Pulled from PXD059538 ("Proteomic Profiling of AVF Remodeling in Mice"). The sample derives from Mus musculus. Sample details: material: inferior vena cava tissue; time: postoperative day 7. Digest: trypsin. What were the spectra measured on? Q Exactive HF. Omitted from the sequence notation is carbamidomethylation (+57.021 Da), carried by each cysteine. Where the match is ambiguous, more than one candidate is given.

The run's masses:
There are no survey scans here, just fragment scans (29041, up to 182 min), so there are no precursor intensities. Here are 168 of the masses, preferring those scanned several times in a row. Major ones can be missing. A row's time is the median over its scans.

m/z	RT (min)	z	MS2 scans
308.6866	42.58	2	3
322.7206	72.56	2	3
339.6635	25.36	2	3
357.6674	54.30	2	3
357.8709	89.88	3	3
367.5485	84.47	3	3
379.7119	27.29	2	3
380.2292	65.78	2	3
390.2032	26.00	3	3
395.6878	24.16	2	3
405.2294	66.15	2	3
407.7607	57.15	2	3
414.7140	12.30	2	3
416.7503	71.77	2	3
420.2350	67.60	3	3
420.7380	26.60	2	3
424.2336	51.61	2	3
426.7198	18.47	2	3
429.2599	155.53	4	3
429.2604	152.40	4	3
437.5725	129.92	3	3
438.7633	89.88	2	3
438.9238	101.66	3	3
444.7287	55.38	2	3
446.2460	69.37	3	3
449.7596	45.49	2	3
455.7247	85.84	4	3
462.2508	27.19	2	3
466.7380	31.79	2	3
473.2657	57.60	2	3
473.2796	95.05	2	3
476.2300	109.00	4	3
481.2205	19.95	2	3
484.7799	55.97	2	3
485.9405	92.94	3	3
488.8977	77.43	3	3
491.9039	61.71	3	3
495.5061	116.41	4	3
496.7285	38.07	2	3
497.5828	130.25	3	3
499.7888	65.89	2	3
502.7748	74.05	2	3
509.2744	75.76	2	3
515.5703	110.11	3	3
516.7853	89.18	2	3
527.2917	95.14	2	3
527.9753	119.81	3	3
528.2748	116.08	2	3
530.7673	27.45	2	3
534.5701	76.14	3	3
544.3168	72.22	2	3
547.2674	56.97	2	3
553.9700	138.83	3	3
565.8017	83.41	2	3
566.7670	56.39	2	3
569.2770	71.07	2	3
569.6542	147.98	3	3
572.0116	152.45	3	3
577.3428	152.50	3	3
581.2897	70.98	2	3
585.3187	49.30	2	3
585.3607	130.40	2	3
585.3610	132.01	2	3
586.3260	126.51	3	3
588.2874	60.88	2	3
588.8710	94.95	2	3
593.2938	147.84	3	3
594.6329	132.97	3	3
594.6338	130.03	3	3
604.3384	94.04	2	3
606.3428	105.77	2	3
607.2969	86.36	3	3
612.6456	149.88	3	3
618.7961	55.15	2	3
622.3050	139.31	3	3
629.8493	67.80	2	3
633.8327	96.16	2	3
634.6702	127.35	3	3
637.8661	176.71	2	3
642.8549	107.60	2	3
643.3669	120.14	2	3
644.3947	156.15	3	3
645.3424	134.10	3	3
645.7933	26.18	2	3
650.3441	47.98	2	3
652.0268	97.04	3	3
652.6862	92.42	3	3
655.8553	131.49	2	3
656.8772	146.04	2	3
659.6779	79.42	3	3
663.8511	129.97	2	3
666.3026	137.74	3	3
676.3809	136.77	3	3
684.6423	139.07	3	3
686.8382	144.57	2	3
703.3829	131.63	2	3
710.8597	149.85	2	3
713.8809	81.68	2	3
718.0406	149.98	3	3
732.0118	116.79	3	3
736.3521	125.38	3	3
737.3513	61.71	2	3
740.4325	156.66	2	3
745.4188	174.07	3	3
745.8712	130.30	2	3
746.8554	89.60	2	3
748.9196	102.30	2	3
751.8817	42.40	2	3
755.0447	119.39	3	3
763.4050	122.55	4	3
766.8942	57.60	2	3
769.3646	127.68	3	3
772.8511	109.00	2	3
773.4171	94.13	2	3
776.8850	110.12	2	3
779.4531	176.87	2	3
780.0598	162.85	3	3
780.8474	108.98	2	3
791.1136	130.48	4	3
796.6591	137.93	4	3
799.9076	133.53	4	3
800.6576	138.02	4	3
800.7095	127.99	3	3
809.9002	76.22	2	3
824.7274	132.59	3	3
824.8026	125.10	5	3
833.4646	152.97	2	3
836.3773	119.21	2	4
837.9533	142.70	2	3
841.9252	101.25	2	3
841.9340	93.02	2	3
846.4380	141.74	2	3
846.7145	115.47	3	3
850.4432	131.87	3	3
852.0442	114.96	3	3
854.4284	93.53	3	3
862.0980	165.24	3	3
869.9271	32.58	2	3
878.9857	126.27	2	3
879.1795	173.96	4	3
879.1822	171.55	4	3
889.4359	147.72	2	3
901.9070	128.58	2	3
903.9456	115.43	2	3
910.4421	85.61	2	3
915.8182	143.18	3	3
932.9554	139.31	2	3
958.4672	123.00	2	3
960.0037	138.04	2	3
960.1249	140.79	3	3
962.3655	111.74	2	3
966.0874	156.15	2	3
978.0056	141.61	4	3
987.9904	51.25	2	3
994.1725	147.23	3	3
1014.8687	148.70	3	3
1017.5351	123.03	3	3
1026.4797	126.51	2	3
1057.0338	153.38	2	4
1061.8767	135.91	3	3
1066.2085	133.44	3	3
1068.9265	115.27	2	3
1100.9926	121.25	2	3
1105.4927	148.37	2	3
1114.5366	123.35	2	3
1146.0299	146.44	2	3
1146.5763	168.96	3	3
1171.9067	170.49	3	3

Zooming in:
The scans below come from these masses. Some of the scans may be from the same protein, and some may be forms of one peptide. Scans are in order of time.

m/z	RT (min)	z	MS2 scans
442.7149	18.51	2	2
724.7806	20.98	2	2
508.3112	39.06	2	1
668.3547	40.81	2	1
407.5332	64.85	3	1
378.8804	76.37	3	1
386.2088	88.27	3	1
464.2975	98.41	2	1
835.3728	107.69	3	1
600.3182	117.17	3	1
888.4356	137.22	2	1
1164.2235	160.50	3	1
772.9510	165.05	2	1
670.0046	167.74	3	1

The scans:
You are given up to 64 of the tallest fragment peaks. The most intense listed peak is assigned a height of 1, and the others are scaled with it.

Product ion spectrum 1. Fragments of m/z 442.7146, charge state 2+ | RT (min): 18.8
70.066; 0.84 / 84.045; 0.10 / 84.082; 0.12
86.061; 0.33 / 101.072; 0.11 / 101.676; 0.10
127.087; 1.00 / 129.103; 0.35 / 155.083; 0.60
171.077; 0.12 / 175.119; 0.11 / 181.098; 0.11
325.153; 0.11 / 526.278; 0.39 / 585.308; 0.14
Ions assigned:
127.087: a2
70.066: immonium P
155.083: b2
175.119: y1
101.072: immonium Q
84.045: immonium Q-NH3
ID: GPDQPSGAR (90%)
Protein: Type II inositol 1,4,5-trisphosphate 5-phosphatase (Inpp5b, Q8K337)

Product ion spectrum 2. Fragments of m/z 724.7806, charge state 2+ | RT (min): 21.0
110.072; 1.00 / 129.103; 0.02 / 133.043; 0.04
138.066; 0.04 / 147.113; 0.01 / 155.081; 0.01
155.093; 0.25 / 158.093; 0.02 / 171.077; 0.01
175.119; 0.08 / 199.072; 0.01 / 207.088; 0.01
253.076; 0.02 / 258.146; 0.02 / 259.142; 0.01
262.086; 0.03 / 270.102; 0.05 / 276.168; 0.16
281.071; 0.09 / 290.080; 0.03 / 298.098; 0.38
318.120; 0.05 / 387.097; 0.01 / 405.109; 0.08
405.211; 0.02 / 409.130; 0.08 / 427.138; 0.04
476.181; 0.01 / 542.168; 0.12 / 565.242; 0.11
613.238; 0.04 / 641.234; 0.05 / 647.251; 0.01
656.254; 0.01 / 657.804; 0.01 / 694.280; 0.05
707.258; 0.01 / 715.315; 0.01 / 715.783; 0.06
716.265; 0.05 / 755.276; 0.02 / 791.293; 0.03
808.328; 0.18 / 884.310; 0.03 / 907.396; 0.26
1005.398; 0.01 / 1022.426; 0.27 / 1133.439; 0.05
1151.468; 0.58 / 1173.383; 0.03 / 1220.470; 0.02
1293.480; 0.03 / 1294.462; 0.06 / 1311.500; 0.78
Ions assigned:
110.072: immonium H
1311.500: y10
1151.468: y9
298.098: b2
1022.426: y8
907.396: y7
808.328: y6
276.168: y2
542.168: b4
565.242: y4
175.119: y1
405.109: internal CED
409.130: b3-H2O
1294.462: y10-NH3
715.783: prec-H2O(2+)
694.280: y5
716.265: prec-NH3(2+)
641.234: b5
270.102: a2
133.043: immonium C(cam)
613.238: a5
427.138: b3
290.080: internal CE
262.086: internal CE-CO
791.293: y6-NH3
1293.480: y10-H2O
405.211: y3
755.276: b6
158.093: y1-NH3
656.254: y10(2+)
647.251: y10-H2O(2+)
259.142: y2-NH3
1005.398: y8-NH3
387.097: internal CED-H2O
ID: HCEDVNECETR (99%)
Protein: Fibulin-2 (Fbln2, P37889)

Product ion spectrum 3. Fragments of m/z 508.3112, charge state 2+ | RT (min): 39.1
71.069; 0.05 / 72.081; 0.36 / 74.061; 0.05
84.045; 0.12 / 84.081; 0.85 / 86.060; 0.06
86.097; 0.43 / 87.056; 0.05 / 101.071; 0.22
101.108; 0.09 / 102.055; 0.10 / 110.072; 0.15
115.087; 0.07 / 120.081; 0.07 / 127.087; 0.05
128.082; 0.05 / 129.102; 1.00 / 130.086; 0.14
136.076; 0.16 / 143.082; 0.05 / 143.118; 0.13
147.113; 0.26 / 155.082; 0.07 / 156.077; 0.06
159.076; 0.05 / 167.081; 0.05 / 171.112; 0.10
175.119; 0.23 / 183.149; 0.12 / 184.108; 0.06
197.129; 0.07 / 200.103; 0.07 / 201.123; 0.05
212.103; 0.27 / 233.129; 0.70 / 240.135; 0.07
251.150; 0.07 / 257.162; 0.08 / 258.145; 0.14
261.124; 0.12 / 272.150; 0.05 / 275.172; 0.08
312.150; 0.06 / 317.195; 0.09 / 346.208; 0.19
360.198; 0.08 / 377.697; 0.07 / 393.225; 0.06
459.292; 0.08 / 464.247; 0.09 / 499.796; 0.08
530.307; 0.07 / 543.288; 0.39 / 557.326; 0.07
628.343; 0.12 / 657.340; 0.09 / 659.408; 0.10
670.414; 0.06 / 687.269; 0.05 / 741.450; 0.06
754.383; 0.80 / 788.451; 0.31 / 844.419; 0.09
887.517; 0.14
Ions assigned:
129.102: y1-H2O
84.081: immonium K-NH3
86.097: immonium L/I
72.081: immonium V
788.451: y7
147.113: y1
101.071: immonium Q
346.208: y3
887.517: y8
258.145: y2-NH3
130.086: y1-NH3
84.045: immonium E-H2O
102.055: immonium E
659.408: y6
101.108: a1
459.292: y4
257.162: y2-H2O
499.796: prec-NH3(2+)
275.172: y2
557.326: b5
741.450: b7
670.414: b6
ID: KVESLIAQK (99%)
Protein: Laminin subunit beta-1 (Lamb1, P02469)

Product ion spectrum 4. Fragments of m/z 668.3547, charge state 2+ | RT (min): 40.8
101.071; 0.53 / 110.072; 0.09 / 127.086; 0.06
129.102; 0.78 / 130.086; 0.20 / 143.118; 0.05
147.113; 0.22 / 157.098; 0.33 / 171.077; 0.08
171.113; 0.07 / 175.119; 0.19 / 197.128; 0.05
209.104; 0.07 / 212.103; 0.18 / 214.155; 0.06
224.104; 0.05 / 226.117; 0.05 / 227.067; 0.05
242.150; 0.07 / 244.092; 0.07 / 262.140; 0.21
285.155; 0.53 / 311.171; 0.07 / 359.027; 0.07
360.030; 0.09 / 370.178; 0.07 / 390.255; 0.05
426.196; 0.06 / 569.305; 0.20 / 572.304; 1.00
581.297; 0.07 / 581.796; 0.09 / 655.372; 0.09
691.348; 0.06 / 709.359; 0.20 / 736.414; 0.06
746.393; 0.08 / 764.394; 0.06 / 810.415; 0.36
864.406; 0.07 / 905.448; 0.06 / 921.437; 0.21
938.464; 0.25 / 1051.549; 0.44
Ions assigned:
572.304: y5
129.102: a2
101.071: immonium Q
285.155: b3
1051.549: y9
810.415: y7
157.098: b2
938.464: y8
147.113: y1
262.140: y2
921.437: y8-NH3
709.359: y6
130.086: y1-NH3
212.103: internal PN
110.072: immonium H
581.796: y10-NH3(2+)
746.393: b7-H2O
581.297: y10-H2O(2+)
311.171: internal PNV
242.150: internal QL
426.196: internal PNVD
691.348: y6-H2O
214.155: internal QL-CO
764.394: b7
736.414: a7
ID: GVQLQTHPNVDK (99%)
Protein: Coatomer subunit delta (Arcn1, Q5XJY5)

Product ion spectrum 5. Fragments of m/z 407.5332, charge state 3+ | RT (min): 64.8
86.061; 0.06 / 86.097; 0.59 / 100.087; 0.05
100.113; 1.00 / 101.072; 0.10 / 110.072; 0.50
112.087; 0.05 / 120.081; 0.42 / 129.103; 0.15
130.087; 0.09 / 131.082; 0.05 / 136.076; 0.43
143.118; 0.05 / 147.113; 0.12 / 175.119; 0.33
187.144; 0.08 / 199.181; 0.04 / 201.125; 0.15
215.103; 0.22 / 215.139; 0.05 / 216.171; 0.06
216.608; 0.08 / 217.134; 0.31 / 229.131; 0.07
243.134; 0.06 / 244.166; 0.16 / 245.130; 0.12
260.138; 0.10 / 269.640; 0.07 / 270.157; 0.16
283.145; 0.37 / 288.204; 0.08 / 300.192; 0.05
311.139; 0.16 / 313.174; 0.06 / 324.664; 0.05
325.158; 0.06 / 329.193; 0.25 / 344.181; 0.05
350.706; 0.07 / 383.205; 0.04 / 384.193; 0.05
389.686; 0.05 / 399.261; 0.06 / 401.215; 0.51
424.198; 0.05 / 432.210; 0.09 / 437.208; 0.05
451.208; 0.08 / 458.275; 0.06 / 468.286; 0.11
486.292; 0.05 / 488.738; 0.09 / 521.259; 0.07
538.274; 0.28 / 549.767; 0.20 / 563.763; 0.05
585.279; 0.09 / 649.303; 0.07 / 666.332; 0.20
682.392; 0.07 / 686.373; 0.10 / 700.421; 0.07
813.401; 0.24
Ions assigned:
401.215: y3
110.072: immonium H
136.076: immonium Y
120.081: immonium F
175.119: y1
217.134: a2
538.274: y4
813.401: y6
666.332: y5
245.130: b2
101.072: immonium Q
488.738: y7(2+)
649.303: y5-NH3
269.640: y4(2+)
325.158: y5-NH3(2+)
384.193: y3-NH3
324.664: y5-H2O(2+)
112.087: immonium R-NH3
383.205: y3-H2O
ID: PFYFQHPER (99%)
Protein: Laminin subunit beta-1 (Lamb1, P02469)

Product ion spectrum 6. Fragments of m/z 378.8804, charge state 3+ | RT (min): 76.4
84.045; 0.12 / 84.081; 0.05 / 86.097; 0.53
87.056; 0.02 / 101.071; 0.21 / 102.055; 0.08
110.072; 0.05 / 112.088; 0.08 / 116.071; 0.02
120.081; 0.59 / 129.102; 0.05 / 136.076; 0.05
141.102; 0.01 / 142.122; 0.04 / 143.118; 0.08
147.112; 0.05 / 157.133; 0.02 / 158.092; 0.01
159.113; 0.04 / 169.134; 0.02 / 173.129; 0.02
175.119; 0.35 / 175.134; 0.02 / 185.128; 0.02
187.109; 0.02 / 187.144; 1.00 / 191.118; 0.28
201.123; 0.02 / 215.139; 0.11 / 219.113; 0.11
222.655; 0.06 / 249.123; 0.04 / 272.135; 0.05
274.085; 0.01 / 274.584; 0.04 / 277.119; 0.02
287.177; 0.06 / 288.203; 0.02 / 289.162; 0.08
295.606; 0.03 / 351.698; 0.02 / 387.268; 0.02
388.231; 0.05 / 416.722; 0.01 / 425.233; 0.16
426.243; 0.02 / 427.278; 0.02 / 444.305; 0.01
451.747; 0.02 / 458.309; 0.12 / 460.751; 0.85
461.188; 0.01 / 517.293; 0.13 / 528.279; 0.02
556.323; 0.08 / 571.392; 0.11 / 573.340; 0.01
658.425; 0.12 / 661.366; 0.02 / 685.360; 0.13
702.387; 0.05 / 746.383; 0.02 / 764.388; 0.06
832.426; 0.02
Ions assigned:
187.144: a2
460.751: y7(2+)
120.081: immonium F
86.097: immonium L/I
175.119: y1
191.118: internal AF-CO
425.233: y6(2+)
685.360: y5-NH3
517.293: y8(2+)
84.045: immonium E-H2O
215.139: b2
219.113: internal AF
112.088: immonium R-NH3
556.323: y4-NH3
102.055: immonium E
287.177: y4(2+)
222.655: y3(2+)
702.387: y5
249.123: internal FE-CO
277.119: internal FE
351.698: y5(2+)
157.133: internal LA-CO
185.128: internal LA
427.278: y3-NH3
832.426: y6-NH3
528.279: internal EELR
451.747: y7-H2O(2+)
416.722: y6-NH3(2+)
158.092: y1-NH3
444.305: y3
ID: TLAFEELRR (99%)
Protein: Eukaryotic translation initiation factor 4 gamma 1 (Eif4g1, Q6NZJ6)

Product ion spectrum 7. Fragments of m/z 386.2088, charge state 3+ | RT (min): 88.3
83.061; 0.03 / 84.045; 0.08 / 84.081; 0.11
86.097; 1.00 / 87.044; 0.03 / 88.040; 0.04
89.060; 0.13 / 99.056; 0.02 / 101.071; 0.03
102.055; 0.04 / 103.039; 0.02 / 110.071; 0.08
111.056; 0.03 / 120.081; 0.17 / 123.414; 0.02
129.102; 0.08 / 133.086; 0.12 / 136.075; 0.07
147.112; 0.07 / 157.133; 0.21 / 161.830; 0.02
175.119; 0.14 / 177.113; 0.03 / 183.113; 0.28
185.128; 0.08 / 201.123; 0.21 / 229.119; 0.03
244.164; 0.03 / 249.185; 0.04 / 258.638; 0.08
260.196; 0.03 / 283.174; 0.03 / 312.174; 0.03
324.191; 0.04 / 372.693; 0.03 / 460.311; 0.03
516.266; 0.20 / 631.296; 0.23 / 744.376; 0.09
Ions assigned:
86.097: immonium L/I
631.296: y5
157.133: internal LA-CO
201.123: a2
516.266: y4
120.081: immonium F
175.119: y1
744.376: y6
84.045: immonium E-H2O
185.128: internal LA
110.071: immonium H
258.638: y4(2+)
88.040: immonium D
102.055: a1
324.191: b3-H2O
229.119: b2
372.693: y6(2+)
312.174: y2
ID: EVLALDGFHR (99%)
Protein: Protein unc-13 homolog D (Unc13d, B2RUP2)

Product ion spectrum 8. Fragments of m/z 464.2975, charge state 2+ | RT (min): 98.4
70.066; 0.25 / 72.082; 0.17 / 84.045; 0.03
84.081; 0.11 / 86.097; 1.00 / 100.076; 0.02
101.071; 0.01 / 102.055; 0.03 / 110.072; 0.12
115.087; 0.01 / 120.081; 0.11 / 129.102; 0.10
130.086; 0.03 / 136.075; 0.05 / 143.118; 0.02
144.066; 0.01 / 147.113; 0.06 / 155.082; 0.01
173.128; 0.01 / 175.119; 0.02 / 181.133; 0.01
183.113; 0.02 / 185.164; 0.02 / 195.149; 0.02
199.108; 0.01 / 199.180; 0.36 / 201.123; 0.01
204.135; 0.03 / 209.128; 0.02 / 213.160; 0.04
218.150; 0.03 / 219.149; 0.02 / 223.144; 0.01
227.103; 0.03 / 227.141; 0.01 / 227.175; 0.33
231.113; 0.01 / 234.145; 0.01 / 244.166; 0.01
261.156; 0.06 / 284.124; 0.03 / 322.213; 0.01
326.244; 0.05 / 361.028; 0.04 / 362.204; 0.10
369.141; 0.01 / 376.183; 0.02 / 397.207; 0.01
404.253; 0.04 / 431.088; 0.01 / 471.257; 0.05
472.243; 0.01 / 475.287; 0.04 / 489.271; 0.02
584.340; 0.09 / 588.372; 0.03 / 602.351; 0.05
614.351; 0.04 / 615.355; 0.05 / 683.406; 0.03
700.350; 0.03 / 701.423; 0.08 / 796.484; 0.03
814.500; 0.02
Ions assigned: no ion series assigned
ID: unidentified

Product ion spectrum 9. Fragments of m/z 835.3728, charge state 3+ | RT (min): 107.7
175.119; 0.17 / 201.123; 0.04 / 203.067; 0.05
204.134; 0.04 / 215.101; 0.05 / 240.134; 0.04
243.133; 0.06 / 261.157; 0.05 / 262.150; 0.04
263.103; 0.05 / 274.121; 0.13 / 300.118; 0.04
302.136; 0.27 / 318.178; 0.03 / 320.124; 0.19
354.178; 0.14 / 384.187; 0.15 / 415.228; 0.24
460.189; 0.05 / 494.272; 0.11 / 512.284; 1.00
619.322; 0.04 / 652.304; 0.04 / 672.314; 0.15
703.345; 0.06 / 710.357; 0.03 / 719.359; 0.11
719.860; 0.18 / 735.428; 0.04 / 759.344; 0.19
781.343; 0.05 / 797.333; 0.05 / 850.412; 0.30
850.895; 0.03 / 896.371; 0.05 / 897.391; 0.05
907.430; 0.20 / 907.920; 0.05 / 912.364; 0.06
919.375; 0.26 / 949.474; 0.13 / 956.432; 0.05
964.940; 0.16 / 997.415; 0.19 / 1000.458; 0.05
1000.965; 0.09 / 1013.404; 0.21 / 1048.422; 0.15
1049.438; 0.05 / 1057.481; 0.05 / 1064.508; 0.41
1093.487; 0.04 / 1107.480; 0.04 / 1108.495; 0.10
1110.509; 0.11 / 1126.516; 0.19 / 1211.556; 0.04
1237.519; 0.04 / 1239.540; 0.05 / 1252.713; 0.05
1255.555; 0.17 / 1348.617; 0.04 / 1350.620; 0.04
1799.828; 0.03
Ions assigned:
512.284: y6
1064.508: b10
850.412: b8
919.375: y9
415.228: y5
759.344: y8
320.124: internal DFG
672.314: y7
1048.422: y10
354.178: internal PAGQ
949.474: b9
703.345: b7
261.157: y3
215.101: internal VD
263.103: internal DF
460.189: y9(2+)
204.134: y2
1211.556: b11
318.178: y4
ID: VPAGQSYFVDFGSTECSCPPGGGK (90%)
Protein: Fibulin-2 (Fbln2, P37889)

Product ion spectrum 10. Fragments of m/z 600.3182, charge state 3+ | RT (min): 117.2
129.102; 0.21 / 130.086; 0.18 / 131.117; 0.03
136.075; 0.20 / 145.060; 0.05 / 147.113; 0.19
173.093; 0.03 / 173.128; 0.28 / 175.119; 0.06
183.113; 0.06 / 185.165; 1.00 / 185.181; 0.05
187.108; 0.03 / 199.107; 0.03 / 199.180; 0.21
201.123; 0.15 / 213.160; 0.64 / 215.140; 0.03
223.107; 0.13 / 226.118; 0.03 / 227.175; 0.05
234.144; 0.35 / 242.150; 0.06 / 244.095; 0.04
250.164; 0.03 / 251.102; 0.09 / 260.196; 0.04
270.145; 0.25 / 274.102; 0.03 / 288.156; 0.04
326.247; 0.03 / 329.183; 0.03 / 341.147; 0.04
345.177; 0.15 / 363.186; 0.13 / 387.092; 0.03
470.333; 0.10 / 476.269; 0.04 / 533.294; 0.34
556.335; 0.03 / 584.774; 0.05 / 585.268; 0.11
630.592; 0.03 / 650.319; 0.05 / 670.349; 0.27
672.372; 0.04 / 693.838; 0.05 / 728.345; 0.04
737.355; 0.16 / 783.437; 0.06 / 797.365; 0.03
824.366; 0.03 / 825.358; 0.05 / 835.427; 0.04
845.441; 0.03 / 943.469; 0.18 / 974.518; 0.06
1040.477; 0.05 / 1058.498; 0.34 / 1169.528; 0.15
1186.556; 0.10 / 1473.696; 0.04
Ions assigned:
185.165: a2
213.160: b2
234.144: y2
533.294: y5
1058.498: y9
173.128: internal IS-CO
670.349: y6
270.145: internal ISS-H2O
129.102: y1-H2O
199.180: internal LI-CO
147.113: y1
130.086: y1-NH3
943.469: y8
737.355: y13(2+)
201.123: internal IS
345.177: y3-H2O
1169.528: y10-NH3
363.186: y3
585.268: y10-NH3(2+)
1186.556: y10
783.437: y7
183.113: internal IS-H2O
242.150: internal LQ
650.319: y11(2+)
693.838: y12(2+)
227.175: internal LI
584.774: y10-H2O(2+)
1040.477: y9-H2O
476.269: y4
288.156: internal ISS
1473.696: y13
244.095: internal QD
728.345: y13-H2O(2+)
326.247: b3
329.183: internal SLQ
173.093: y3-H2O(2+)
ID: VLISSLQDCLHGIESK (99%)
Protein: Cleavage and polyadenylation specificity factor subunit 6 (Cpsf6, Q6NVF9)

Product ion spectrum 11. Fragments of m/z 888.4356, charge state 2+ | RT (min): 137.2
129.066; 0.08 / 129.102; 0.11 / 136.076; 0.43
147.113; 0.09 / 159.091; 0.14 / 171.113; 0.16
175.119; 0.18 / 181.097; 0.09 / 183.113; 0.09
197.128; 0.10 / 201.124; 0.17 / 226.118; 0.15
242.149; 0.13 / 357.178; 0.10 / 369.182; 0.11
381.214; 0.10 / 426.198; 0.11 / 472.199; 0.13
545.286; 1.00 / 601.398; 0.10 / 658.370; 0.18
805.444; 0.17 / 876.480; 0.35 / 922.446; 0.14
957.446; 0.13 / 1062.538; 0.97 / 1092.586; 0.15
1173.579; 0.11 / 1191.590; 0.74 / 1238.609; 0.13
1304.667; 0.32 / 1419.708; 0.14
Ions assigned:
545.286: y4
1062.538: y9
1191.590: y10
876.480: y7
1304.667: y11
658.370: y5
175.119: y1
805.444: y6
171.113: b2
1419.708: y12
472.199: b5
242.149: b3
1173.579: y10-H2O
357.178: b4
129.066: internal GA
ID: LGADDLEGEAFLPLCR (99%)
Protein: Protein unc-13 homolog D (Unc13d, B2RUP2)

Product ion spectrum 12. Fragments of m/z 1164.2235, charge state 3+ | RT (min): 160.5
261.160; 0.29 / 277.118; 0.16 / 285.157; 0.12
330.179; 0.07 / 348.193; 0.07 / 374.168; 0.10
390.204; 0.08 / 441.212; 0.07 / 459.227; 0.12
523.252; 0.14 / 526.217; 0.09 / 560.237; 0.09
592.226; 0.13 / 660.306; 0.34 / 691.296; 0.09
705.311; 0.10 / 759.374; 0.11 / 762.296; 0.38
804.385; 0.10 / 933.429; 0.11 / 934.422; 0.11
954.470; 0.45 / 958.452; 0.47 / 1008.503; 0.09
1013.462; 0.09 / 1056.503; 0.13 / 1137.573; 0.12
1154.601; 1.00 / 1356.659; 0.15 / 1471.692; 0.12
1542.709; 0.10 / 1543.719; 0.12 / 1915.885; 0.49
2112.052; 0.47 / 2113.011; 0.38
Ions assigned:
1154.601: y10
1915.885: y17
958.452: y17(2+)
660.306: y5
261.160: b2
277.118: internal FE
1356.659: y12
523.252: y4
1056.503: y19(2+)
1543.719: y14 isotope
1471.692: y13
1137.573: y10-NH3
759.374: y6
933.429: b8
804.385: b7
705.311: b6
1542.709: y14
560.237: internal PEFAD
390.204: b3
330.179: internal FIS-H2O
348.193: internal FIS
ID: IFEEDAVEFISVPVPEFADSDPANIVHDFNK (90%)
Protein: Integral membrane protein 2B (Itm2b, O89051)

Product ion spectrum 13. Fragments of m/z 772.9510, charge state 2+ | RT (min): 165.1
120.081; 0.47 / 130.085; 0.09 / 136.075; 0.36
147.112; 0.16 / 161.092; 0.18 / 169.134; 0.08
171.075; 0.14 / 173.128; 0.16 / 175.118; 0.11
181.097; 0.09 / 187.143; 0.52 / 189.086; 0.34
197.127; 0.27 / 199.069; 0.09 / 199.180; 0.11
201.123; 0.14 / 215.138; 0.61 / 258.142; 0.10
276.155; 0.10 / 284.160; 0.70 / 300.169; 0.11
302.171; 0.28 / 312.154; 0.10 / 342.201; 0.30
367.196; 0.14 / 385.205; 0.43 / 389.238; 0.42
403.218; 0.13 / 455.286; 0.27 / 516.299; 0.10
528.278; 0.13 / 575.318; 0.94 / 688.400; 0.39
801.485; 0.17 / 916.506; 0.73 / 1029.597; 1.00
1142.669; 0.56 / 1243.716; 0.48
Ions assigned:
1029.597: y8
575.318: y4
916.506: y7
284.160: b3-H2O
215.138: internal LT
1142.669: y9
187.143: internal LT-CO
1243.716: y10
385.205: b4-H2O
389.238: y3
688.400: y5
189.086: b2
342.201: internal LLD
302.171: b3
197.127: internal LT-H2O
455.286: internal LLDL
161.092: a2
801.485: y6
147.112: y1
173.128: internal SL-CO
171.075: b2-H2O
201.123: internal SL
528.278: internal DLIW
403.218: b4
300.169: internal IW
516.299: b5
258.142: y2-H2O
276.155: y2
130.085: y1-NH3
ID: TSLTLLDLIWLEK (99%)
Protein: NADH-ubiquinone oxidoreductase chain 5 (Mtnd5, P03921)

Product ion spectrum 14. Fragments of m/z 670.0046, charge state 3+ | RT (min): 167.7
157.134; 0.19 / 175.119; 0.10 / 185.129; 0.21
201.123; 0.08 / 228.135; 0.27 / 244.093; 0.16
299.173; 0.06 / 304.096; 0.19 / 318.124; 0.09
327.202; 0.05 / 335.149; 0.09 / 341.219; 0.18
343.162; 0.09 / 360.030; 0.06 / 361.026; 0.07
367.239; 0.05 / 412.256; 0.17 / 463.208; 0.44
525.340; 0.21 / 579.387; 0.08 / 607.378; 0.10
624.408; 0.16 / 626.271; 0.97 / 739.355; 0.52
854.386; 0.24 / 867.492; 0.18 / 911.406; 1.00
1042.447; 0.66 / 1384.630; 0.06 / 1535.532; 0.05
Ions assigned:
911.406: y7
626.271: y4
1042.447: y8
739.355: y5
463.208: y3
228.135: internal LN
854.386: y6
525.340: b5
185.129: b2
157.134: a2
304.096: internal MGD
867.492: b8
341.219: internal LLN
412.256: b4
244.093: internal QD
624.408: b6
607.378: b6-NH3
175.119: y1
318.124: y2-NH3
343.162: internal VQD
335.149: y2
327.202: internal NLV
ID: ALLNLVQDVMGDLYQCR (99%)
Protein: Protein unc-13 homolog D (Unc13d, B2RUP2)

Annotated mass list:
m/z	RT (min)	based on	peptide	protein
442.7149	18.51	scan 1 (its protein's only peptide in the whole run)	GPDQPSGAR	Inpp5b (rests on one peptide)
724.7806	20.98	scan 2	HCEDVNECETR	Fbln2
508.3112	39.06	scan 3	KVESLIAQK	Lamb1
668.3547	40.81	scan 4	GVQLQTHPNVDK	Arcn1
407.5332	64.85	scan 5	PFYFQHPER	Lamb1
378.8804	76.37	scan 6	TLAFEELRR	Eif4g1
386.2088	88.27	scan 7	EVLALDGFHR	Unc13d
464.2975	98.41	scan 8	unknown	-
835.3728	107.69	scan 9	VPAGQSYFVDFGSTECSCPPGGGK	Fbln2
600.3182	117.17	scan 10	VLISSLQDCLHGIESK	Cpsf6
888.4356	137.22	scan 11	LGADDLEGEAFLPLCR	Unc13d
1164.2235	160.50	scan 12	IFEEDAVEFISVPVPEFADSDPANIVHDFNK	Itm2b
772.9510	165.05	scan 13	TSLTLLDLIWLEK	Mtnd5
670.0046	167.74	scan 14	ALLNLVQDVMGDLYQCR	Unc13d

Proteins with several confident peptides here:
- Scans 2 and 9: 2 peptides of Fibulin-2 (Fbln2, P37889). These scans cover residues 82-105 and 977-987 of its 1221 residues.
- Scans 3 and 5: 2 peptides of Laminin subunit beta-1 (Lamb1, P02469). These scans cover residues 379-387 and 1700-1708 of its 1786 residues.
- Scans 7, 11 and 14: 3 peptides of Protein unc-13 homolog D (Unc13d, B2RUP2). These scans cover residues 489-505, 577-586 and 1008-1023 of its 1085 residues.